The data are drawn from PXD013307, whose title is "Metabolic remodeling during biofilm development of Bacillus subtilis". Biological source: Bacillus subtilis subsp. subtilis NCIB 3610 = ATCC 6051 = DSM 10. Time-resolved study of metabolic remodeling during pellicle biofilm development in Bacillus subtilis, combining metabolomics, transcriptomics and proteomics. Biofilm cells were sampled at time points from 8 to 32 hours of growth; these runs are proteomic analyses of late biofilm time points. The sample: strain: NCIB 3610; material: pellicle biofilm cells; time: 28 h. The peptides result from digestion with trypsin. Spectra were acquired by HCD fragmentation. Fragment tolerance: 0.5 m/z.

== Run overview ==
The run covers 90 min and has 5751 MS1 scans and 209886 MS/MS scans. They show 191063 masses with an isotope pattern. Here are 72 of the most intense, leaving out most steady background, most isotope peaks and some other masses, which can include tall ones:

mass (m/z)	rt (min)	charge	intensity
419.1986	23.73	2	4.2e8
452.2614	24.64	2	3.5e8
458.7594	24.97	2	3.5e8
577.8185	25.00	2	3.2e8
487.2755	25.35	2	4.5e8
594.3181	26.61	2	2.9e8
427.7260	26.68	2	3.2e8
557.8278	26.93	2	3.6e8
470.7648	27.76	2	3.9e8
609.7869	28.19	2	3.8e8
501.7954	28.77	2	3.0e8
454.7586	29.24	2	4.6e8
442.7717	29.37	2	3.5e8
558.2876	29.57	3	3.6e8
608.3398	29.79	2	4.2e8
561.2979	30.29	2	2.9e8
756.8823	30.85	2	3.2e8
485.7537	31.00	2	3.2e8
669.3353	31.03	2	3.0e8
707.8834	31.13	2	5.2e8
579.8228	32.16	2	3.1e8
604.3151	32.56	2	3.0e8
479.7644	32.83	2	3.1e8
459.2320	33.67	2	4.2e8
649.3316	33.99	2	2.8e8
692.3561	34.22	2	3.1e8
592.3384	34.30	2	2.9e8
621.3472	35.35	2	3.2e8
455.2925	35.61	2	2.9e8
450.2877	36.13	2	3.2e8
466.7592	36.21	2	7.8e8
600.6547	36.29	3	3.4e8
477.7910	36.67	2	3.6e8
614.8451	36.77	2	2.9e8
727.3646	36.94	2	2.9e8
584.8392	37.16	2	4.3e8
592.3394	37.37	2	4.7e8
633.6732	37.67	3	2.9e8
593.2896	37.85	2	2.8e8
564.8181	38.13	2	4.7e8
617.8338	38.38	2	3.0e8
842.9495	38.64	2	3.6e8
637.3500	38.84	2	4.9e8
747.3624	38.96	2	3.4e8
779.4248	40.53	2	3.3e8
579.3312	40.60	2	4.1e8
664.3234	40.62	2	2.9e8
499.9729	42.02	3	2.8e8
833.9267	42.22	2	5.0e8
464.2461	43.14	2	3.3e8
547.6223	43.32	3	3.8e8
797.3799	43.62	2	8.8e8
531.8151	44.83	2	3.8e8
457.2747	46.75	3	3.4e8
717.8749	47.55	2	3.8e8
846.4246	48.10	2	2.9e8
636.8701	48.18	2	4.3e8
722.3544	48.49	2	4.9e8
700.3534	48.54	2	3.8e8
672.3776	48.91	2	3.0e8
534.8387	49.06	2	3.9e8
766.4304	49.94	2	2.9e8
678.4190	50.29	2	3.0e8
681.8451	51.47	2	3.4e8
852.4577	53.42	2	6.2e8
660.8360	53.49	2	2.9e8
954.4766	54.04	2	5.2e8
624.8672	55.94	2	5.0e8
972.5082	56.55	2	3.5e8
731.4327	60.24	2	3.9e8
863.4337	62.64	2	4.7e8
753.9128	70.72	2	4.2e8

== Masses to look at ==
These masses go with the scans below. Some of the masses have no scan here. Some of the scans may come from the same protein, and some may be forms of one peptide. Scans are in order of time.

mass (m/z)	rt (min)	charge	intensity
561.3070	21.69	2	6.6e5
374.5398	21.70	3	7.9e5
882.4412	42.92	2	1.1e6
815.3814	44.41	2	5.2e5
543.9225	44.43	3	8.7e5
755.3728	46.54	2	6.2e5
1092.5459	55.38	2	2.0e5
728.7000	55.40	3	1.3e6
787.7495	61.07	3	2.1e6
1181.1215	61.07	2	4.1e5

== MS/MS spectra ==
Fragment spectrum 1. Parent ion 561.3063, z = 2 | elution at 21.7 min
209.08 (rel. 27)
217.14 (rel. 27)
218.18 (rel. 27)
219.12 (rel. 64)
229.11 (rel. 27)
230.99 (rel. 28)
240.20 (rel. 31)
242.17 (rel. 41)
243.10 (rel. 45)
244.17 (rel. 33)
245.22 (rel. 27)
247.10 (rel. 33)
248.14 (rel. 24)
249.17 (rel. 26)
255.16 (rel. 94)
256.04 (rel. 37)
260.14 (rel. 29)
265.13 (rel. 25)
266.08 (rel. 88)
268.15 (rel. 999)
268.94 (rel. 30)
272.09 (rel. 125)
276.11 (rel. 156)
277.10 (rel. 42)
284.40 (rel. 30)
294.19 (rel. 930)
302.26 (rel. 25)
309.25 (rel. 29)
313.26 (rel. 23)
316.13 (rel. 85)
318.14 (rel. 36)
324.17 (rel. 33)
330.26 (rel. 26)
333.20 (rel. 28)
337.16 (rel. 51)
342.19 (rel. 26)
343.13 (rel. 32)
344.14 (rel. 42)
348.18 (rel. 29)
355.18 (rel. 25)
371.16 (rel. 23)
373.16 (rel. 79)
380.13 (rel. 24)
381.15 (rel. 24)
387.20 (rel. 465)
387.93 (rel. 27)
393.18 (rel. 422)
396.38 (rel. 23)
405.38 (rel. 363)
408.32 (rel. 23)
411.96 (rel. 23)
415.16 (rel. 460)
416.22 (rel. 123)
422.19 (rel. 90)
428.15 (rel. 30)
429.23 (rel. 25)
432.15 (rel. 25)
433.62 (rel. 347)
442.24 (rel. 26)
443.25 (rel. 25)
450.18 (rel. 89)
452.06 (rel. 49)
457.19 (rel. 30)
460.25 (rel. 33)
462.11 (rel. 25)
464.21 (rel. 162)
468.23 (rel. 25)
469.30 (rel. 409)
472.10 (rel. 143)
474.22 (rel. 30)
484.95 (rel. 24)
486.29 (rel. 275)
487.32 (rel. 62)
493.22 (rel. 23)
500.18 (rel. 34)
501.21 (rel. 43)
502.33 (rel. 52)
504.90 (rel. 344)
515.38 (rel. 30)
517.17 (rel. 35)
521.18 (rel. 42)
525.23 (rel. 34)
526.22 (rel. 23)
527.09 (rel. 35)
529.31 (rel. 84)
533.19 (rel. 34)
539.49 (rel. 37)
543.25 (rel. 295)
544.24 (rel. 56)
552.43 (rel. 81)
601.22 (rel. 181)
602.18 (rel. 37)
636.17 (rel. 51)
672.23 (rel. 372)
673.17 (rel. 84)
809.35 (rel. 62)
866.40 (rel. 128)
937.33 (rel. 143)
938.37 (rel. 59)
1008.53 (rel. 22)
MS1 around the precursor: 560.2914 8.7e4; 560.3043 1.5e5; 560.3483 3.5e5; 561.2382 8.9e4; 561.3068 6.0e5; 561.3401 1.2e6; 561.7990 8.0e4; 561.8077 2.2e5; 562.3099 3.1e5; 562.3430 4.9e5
Top candidate: LAAGHADITPR (0.99)
Source protein: Probable xanthine dehydrogenase subunit C (pucC, O32145)
Peak labels:
y2	272.09
y3	373.16
y4	486.29
y5	601.22
y6	672.23
y7	809.35
y7(2+)	405.38
y8	866.40
y8(2+)	433.62
y9	937.33
y9(2+)	469.30
y10	1008.53
y10(2+)	504.90
b5	450.18
b6	521.18
b7	636.17
y2-NH3	255.16
y3-H2O	355.18
y4-H2O	468.23
b5-H2O	432.15
a5	422.19
parent-H2O(2+)	552.43
y4 M+1	487.32
y5 M+1	602.18
y6 M+1	673.17
y9 M+1	938.37

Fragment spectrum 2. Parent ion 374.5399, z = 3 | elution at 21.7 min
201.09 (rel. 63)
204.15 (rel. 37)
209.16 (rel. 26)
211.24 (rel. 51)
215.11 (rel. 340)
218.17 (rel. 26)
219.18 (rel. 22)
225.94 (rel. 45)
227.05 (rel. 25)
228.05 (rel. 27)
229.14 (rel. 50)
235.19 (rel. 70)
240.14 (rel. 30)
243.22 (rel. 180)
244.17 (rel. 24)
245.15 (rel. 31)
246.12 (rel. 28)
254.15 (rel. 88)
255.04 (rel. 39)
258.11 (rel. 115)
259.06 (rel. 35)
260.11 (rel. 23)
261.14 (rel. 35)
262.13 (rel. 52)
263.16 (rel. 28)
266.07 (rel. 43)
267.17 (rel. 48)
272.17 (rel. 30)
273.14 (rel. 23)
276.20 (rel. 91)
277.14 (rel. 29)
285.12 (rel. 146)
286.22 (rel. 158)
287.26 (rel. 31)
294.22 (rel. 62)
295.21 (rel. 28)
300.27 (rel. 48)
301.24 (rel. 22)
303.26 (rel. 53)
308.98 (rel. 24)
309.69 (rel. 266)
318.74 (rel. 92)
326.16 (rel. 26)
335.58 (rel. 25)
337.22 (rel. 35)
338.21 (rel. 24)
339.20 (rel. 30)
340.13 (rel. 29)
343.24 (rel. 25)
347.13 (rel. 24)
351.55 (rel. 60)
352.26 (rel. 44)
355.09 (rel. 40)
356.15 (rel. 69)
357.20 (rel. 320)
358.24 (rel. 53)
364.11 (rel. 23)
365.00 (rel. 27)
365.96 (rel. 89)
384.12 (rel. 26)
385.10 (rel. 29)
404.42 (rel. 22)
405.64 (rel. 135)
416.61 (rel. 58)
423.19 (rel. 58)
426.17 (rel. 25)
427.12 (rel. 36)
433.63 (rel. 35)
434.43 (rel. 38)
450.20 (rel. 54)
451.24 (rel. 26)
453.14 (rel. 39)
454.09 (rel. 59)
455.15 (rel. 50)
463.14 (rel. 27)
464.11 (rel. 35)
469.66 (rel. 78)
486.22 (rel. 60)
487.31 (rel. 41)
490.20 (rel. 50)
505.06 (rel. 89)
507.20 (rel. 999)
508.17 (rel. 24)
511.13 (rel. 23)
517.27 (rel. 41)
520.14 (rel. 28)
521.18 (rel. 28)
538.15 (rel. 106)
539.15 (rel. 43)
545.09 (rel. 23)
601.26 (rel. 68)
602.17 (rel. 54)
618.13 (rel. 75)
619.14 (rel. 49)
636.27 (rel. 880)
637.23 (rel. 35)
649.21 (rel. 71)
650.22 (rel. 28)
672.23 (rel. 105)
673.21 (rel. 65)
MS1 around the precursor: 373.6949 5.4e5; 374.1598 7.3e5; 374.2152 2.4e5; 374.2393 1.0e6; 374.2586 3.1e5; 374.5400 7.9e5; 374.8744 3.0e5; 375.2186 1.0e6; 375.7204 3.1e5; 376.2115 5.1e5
Same neutral mass as scan 1, in a different charge state and at about the same time. Shared peaks include that scan's b5, b7, y4, y5, y6, y7(2+) and y10(2+).
Top candidate: LAAGHADITPR (0.99)
Source protein: Probable xanthine dehydrogenase subunit C (pucC, O32145)
Peak labels:
y4	486.22
y5	601.26
y6	672.23
y7(2+)	405.64
y10(2+)	505.06
b5	450.20
b7	636.27
b7(2+)	318.74
y2-H2O	254.15
b7-H2O(2+)	309.69
a4	285.12
b7 M+1	637.23

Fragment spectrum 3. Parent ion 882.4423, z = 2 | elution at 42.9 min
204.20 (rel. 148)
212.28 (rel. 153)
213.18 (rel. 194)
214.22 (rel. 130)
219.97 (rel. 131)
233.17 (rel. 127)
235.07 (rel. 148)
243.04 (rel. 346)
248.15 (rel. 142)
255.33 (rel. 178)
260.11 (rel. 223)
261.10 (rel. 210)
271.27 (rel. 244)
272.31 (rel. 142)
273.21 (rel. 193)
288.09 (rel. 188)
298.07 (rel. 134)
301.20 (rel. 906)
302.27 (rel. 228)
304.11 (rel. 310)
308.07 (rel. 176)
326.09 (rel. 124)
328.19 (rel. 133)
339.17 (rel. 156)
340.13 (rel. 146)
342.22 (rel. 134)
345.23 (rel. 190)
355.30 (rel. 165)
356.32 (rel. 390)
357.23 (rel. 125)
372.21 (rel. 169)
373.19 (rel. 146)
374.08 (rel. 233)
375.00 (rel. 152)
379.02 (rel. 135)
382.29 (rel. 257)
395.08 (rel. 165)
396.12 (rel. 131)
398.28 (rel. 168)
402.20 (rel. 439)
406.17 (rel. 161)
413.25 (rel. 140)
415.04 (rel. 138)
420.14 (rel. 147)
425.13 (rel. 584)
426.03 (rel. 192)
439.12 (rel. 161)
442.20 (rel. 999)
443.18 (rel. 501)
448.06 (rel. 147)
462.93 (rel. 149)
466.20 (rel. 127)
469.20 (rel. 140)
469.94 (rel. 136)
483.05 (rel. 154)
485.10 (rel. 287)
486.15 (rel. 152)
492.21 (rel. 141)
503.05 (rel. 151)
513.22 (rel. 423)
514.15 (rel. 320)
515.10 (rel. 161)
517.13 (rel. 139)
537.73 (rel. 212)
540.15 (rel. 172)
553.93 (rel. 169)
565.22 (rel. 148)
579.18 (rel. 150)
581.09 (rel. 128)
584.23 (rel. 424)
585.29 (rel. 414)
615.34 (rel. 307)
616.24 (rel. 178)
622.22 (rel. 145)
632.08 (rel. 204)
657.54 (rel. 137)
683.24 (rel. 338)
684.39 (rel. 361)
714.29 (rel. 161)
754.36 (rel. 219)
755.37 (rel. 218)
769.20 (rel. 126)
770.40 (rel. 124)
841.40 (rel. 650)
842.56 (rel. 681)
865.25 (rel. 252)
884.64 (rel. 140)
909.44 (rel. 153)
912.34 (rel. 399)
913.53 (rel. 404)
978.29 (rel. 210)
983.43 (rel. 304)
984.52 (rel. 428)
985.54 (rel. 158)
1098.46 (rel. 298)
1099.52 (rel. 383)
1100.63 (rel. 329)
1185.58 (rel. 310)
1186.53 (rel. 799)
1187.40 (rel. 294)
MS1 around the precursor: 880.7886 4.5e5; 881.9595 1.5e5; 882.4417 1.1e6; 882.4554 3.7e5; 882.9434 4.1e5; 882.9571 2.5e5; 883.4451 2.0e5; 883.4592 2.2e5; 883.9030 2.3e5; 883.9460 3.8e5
Top candidate: ALSC[+57.0215]FSDAASAVAAPGIR (0.99)
Source protein: Probable xanthine dehydrogenase subunit C (pucC, O32145)
Peak labels:
y2	288.09
y3	345.23
y4	442.20
y5	513.22
y6	584.23
y7	683.24
y8	754.36
y9	841.40
y10	912.34
y11	983.43
y11(2+)	492.21
y12	1098.46
y13	1185.58
b5	579.18

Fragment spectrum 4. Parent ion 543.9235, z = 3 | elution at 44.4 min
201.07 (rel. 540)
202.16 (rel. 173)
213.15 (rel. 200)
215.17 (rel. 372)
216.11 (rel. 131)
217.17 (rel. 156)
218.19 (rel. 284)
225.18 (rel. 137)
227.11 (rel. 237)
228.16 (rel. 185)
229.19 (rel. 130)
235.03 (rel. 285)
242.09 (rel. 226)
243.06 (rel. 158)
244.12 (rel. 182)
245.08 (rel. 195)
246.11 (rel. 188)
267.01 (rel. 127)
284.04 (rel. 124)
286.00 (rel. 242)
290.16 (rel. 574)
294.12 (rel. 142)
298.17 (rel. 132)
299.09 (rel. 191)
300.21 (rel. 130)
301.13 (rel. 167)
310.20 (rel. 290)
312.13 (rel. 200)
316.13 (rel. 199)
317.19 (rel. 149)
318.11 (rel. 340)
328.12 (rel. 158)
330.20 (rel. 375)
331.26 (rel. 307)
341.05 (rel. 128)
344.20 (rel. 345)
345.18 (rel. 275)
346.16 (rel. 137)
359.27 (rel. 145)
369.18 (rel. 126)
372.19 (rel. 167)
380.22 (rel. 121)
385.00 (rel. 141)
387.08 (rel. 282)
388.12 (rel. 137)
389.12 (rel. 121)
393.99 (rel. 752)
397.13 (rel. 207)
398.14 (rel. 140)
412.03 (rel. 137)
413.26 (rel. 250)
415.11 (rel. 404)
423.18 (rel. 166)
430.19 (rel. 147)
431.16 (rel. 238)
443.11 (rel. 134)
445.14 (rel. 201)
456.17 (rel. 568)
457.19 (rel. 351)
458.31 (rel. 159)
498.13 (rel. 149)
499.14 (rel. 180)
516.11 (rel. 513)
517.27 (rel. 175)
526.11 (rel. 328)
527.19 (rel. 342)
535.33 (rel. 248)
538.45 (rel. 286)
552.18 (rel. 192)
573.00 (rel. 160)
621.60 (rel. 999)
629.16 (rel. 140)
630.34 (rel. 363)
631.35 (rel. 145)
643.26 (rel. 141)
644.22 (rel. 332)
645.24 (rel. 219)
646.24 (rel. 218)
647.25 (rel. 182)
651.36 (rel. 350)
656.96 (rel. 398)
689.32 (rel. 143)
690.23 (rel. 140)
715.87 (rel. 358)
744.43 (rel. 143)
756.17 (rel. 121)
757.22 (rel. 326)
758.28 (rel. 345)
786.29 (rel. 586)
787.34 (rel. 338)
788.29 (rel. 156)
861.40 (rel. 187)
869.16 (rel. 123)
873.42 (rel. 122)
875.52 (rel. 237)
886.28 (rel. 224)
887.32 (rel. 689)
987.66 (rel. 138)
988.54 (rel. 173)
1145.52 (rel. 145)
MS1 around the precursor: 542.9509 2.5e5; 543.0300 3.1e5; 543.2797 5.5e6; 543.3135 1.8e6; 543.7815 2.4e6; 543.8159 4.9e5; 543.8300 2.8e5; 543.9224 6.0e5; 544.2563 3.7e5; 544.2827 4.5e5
Top candidate: WMAPGWDPHELYK (0.99)
Source protein: Probable xanthine dehydrogenase subunit C (pucC, O32145)
Peak labels:
y2	310.20
y3	423.18
y4	552.18
y5	689.32
y6	786.29
y6(2+)	393.99
y9(2+)	573.00
y10(2+)	621.60
y11(2+)	656.96
b2	318.11
a2	290.16
y4-NH3 or y8-H2O(2+)	535.33
y6 M+1	787.34

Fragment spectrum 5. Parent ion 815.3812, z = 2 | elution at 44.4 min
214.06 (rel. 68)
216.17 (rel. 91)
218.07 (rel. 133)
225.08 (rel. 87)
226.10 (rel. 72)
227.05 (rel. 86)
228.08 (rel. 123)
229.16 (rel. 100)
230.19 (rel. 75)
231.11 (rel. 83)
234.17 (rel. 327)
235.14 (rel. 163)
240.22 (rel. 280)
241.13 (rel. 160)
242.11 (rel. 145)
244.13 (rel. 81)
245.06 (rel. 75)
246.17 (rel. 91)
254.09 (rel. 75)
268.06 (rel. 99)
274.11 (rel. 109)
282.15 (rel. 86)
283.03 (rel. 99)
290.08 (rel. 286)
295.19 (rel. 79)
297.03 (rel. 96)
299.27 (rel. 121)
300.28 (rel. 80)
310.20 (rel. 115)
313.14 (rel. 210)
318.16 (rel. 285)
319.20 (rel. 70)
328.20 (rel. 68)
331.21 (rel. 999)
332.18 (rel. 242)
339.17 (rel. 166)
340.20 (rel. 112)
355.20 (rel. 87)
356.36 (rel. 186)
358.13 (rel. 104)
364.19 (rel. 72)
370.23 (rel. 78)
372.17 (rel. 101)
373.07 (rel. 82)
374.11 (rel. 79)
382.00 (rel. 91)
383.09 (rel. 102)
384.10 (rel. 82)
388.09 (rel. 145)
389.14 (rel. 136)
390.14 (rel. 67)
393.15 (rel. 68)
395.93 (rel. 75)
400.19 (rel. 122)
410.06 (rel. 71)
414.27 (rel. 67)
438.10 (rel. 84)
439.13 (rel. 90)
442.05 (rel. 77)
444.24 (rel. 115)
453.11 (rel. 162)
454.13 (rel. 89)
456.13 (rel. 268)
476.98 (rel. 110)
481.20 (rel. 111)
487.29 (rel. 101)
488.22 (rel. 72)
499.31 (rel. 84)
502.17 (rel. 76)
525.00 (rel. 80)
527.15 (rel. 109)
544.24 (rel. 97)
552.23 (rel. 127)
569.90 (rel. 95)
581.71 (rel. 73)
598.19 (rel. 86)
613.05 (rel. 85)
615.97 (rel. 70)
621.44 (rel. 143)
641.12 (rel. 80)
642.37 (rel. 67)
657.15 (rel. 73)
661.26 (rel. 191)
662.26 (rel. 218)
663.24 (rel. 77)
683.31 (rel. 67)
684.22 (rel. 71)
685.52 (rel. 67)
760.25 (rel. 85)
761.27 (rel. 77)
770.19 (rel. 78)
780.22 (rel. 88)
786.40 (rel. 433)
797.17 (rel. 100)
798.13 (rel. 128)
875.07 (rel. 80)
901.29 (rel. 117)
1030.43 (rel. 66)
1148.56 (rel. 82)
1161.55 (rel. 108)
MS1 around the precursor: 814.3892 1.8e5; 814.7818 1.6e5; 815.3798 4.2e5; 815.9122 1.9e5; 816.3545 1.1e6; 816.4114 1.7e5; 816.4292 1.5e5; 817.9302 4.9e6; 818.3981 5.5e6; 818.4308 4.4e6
The same neutral mass as scan 4, in a different charge state and at about the same time. Recurring here: that scan's b2, y2, y4, y6 and y10(2+).
Top candidate: WMAPGWDPHELYK (0.90)
Source protein: Probable xanthine dehydrogenase subunit C (pucC, O32145)
Peak labels:
y2	310.20
y4	552.23
y6	786.40
y7	901.29
y10(2+)	621.44
b2	318.16
a2	290.08

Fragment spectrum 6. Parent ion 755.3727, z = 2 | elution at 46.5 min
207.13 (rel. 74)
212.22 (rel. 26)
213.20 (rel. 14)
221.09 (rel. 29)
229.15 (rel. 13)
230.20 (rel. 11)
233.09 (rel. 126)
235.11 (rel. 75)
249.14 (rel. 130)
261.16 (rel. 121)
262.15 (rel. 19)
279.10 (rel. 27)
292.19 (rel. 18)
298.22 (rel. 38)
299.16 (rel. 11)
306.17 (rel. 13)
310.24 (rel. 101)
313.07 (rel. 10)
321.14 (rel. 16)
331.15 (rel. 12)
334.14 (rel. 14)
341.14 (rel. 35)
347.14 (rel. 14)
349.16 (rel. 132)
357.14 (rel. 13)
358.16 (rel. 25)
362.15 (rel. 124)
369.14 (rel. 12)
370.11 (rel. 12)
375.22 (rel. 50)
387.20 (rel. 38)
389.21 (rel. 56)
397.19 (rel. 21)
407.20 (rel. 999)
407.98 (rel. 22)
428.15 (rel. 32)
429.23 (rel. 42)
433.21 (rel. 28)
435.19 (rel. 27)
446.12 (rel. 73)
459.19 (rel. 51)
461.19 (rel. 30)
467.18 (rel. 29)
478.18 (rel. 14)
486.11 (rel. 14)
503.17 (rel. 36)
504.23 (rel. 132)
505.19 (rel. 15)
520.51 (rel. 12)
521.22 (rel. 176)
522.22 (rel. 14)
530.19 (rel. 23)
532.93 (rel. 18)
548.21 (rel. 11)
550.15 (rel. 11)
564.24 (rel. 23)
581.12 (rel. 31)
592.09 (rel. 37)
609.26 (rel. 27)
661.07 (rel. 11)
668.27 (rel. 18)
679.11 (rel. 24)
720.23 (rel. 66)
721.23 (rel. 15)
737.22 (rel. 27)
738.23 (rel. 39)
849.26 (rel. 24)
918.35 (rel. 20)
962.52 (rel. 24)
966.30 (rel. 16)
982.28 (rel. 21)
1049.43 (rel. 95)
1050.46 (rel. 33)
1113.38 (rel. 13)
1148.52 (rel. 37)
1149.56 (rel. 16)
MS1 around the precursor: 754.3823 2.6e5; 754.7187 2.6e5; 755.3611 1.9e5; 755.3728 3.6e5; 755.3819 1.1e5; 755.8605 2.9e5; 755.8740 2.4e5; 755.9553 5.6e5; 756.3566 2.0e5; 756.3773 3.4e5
Top candidate: [-17.0265]-QHLVSLEGIDEMR (0.90)
Source protein: Probable xanthine dehydrogenase subunit C (pucC, O32145)
Peak labels:
y2	306.17
y3	435.19
y6	720.23
y7	849.26
y8	962.52
y9	1049.43
y10	1148.52
b2	249.14
b3	362.15
b4	461.19
b5-H2O	530.19
a2	221.09
a4	433.21
y6 M+1	721.23
y9 M+1	1050.46
y10 M+1	1149.56

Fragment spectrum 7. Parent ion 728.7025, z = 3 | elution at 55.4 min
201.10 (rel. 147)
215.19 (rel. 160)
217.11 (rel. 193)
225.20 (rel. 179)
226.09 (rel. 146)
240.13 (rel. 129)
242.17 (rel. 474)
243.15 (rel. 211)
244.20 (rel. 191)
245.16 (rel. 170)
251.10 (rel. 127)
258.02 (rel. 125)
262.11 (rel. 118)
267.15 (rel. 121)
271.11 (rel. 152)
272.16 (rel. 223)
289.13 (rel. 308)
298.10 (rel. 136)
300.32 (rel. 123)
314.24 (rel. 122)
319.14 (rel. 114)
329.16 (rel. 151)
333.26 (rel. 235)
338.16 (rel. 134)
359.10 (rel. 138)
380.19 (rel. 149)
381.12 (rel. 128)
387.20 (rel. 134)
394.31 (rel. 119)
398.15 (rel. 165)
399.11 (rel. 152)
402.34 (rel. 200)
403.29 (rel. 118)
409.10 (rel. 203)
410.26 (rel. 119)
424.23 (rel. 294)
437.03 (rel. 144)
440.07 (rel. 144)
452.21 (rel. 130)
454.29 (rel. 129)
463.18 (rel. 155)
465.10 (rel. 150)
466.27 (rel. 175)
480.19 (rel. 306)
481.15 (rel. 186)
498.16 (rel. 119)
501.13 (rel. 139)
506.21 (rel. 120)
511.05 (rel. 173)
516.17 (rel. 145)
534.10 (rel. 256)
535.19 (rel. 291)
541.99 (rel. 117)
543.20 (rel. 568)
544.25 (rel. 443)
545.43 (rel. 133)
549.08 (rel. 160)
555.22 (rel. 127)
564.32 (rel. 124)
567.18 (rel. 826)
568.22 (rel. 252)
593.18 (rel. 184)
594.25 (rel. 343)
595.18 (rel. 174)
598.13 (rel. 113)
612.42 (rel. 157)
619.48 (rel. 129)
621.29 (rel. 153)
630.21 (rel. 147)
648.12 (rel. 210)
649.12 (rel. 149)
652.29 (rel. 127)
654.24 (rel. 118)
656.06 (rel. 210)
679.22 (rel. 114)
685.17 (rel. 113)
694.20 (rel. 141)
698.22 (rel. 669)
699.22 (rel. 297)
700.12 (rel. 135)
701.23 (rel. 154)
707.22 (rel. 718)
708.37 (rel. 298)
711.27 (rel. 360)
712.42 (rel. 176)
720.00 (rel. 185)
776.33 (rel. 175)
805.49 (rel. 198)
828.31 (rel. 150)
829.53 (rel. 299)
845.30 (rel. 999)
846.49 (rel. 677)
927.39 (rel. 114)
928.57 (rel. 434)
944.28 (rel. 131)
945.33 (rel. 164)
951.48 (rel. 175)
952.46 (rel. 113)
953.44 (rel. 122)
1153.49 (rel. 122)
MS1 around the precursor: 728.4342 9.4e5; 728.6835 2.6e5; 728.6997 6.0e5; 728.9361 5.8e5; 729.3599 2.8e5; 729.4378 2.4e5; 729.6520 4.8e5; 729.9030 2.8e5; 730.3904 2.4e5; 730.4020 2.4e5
Top candidate: TLIHELPFSSDVFMSAAYR (0.99)
Source protein: Probable xanthine dehydrogenase subunit C (pucC, O32145)
Peak labels:
y2	338.16
y3	409.10
y4	480.19
y5	567.18
y6	698.22
y7	845.30
y8	944.28
y16(2+)	928.57
b4	465.10
b5	594.25
b6	707.22
b8	951.48
y4-NH3	463.18
y7-NH3	828.31
y8-NH3	927.39
y5 M+1	568.22
b5 M+1	595.18
y6 M+1	699.22
b6 M+1	708.37
y7 M+1	846.49
b8 M+1	952.46

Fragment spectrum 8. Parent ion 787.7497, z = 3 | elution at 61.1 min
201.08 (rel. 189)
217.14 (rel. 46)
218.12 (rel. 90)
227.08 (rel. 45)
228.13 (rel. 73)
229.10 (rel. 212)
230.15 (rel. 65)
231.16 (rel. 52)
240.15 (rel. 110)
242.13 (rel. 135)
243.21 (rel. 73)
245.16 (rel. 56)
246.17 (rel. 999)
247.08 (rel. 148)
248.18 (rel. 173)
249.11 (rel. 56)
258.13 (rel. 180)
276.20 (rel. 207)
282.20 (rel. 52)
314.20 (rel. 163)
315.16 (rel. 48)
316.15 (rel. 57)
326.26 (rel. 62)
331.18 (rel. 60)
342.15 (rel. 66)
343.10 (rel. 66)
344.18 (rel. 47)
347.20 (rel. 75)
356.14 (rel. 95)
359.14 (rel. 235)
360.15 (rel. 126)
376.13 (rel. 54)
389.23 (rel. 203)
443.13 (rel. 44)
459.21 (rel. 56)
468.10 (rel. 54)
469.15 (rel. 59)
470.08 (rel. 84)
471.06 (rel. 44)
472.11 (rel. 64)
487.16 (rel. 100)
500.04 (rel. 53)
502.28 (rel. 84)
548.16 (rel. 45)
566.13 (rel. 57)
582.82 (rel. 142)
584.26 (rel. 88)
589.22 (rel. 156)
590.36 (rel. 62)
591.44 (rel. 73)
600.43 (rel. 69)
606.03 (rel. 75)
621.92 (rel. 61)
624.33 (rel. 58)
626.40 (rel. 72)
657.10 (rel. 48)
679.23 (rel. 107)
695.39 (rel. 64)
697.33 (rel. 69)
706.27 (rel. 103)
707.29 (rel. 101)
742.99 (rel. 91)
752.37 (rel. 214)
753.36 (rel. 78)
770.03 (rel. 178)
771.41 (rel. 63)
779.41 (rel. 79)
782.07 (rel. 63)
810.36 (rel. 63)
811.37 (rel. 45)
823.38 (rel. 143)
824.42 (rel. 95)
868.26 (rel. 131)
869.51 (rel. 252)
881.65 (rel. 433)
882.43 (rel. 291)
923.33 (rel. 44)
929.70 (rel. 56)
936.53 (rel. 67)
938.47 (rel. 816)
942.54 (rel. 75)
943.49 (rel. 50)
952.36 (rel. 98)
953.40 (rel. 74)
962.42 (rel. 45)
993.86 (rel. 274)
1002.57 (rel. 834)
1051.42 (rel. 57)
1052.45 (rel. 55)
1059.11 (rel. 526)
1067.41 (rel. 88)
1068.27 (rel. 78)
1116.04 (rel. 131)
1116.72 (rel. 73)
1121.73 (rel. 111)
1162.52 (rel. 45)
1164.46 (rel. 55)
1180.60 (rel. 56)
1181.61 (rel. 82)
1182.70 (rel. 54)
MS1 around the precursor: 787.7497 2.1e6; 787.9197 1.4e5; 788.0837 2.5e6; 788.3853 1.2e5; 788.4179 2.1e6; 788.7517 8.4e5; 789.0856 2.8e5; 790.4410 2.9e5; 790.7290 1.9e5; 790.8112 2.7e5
Top candidate: MNIQLWRPAALDEAYSLLEK (0.99)
Source protein: Probable xanthine dehydrogenase subunit C (pucC, O32145)
Peak labels:
y2	276.20
y3	389.23
y4	502.28
y5	589.22
y6	752.37
y7	823.38
y8	952.36
y9	1067.41
y10	1180.60
y11(2+)	626.40
y15(2+)	881.65
y16(2+)	938.47
y18(3+)	706.27
y19(2+)	1116.04
b2	246.17
b3	359.14
b4	487.16
b5	600.43
b7	942.54
b10	1181.61
b13(2+)	770.03
y2-H2O	258.13
b2-NH3	229.10
b3-NH3	342.15
b4-H2O	469.15
b4-NH3	470.08
a2	218.12
a3	331.18
y5 M+1	590.36
y6 M+1	753.36
y7 M+1	824.42
b7 M+1	943.49
y8 M+1	953.40
b10 M+1	1182.70

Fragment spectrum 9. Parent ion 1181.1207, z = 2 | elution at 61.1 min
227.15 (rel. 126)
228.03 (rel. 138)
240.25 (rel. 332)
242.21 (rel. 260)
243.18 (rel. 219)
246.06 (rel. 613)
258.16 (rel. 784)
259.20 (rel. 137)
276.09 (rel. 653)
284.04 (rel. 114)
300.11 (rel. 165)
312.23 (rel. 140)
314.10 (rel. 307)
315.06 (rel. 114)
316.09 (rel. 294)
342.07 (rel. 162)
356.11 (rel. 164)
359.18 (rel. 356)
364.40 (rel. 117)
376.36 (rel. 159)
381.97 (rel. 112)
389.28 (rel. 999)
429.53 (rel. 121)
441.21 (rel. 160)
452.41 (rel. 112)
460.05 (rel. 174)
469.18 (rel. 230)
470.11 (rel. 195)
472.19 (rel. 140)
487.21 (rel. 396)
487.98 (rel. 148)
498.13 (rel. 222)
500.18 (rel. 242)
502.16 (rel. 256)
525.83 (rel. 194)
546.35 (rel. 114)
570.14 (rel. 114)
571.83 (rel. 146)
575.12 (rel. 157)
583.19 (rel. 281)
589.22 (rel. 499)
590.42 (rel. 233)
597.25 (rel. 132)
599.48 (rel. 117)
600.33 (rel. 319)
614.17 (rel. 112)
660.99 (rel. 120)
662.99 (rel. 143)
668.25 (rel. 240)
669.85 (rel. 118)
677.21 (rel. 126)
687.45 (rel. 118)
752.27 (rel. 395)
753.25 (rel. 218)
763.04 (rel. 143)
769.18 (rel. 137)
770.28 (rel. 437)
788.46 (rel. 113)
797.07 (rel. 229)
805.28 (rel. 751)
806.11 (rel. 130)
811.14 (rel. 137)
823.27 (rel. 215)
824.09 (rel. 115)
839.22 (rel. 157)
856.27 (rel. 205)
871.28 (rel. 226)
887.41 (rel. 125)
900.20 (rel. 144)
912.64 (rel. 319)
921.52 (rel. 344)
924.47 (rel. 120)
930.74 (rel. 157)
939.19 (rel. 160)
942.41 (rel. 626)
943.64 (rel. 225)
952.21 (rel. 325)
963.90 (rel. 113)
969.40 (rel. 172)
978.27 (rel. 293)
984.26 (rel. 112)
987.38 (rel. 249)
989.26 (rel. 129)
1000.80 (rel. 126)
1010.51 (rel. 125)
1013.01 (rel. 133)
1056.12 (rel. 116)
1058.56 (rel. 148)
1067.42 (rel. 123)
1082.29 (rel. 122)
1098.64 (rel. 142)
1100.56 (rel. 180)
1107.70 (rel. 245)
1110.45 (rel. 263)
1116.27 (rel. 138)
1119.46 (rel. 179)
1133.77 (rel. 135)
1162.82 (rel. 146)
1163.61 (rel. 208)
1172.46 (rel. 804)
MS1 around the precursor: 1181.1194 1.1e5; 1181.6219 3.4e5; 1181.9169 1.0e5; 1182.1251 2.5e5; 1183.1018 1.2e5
Same neutral mass as scan 8, at another charge and at about the same time. The peaks in common include that scan's y2, y3, y4, y5, y6, y7, y8 and y9.
Top candidate: MNIQLWRPAALDEAYSLLEK (0.99)
Source protein: Probable xanthine dehydrogenase subunit C (pucC, O32145)
Peak labels:
y2	276.09
y3	389.28
y4	502.16
y5	589.22
y6	752.27
y7	823.27
y8	952.21
y9	1067.42
b2	246.06
b3	359.18
b4	487.21
b5	600.33
b7	942.41
b9	1110.45
b2-H2O	228.03
b3-NH3	342.07
b4-H2O	469.18
b5-NH3	583.19
b6-NH3	769.18
b7-H2O	924.47
b10-H2O or y10-NH3	1163.61
parent-H2O(2+)	1172.46
y6 M+1	753.25
y7 M+1	824.09

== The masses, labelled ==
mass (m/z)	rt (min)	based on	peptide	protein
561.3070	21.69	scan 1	LAAGHADITPR	pucC
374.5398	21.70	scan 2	LAAGHADITPR	pucC
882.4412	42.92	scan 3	ALSC[+57.0215]FSDAASAVAAPGIR	pucC
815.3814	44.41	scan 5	WMAPGWDPHELYK	pucC
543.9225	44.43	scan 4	WMAPGWDPHELYK	pucC
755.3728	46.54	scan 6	[-17.0265]-QHLVSLEGIDEMR	pucC
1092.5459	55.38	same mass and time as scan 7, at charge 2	TLIHELPFSSDVFMSAAYR	pucC
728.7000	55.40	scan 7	TLIHELPFSSDVFMSAAYR	pucC
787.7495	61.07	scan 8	MNIQLWRPAALDEAYSLLEK	pucC
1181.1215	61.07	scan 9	MNIQLWRPAALDEAYSLLEK	pucC

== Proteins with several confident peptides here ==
- Scans 1, 2, 3, 4, 5, 6, 7, 8 and 9: 6 peptides of Probable xanthine dehydrogenase subunit C (pucC, O32145). These scans cover residues 10-29, 55-67, 96-113, 209-219 and 228-259 of its 277 residues.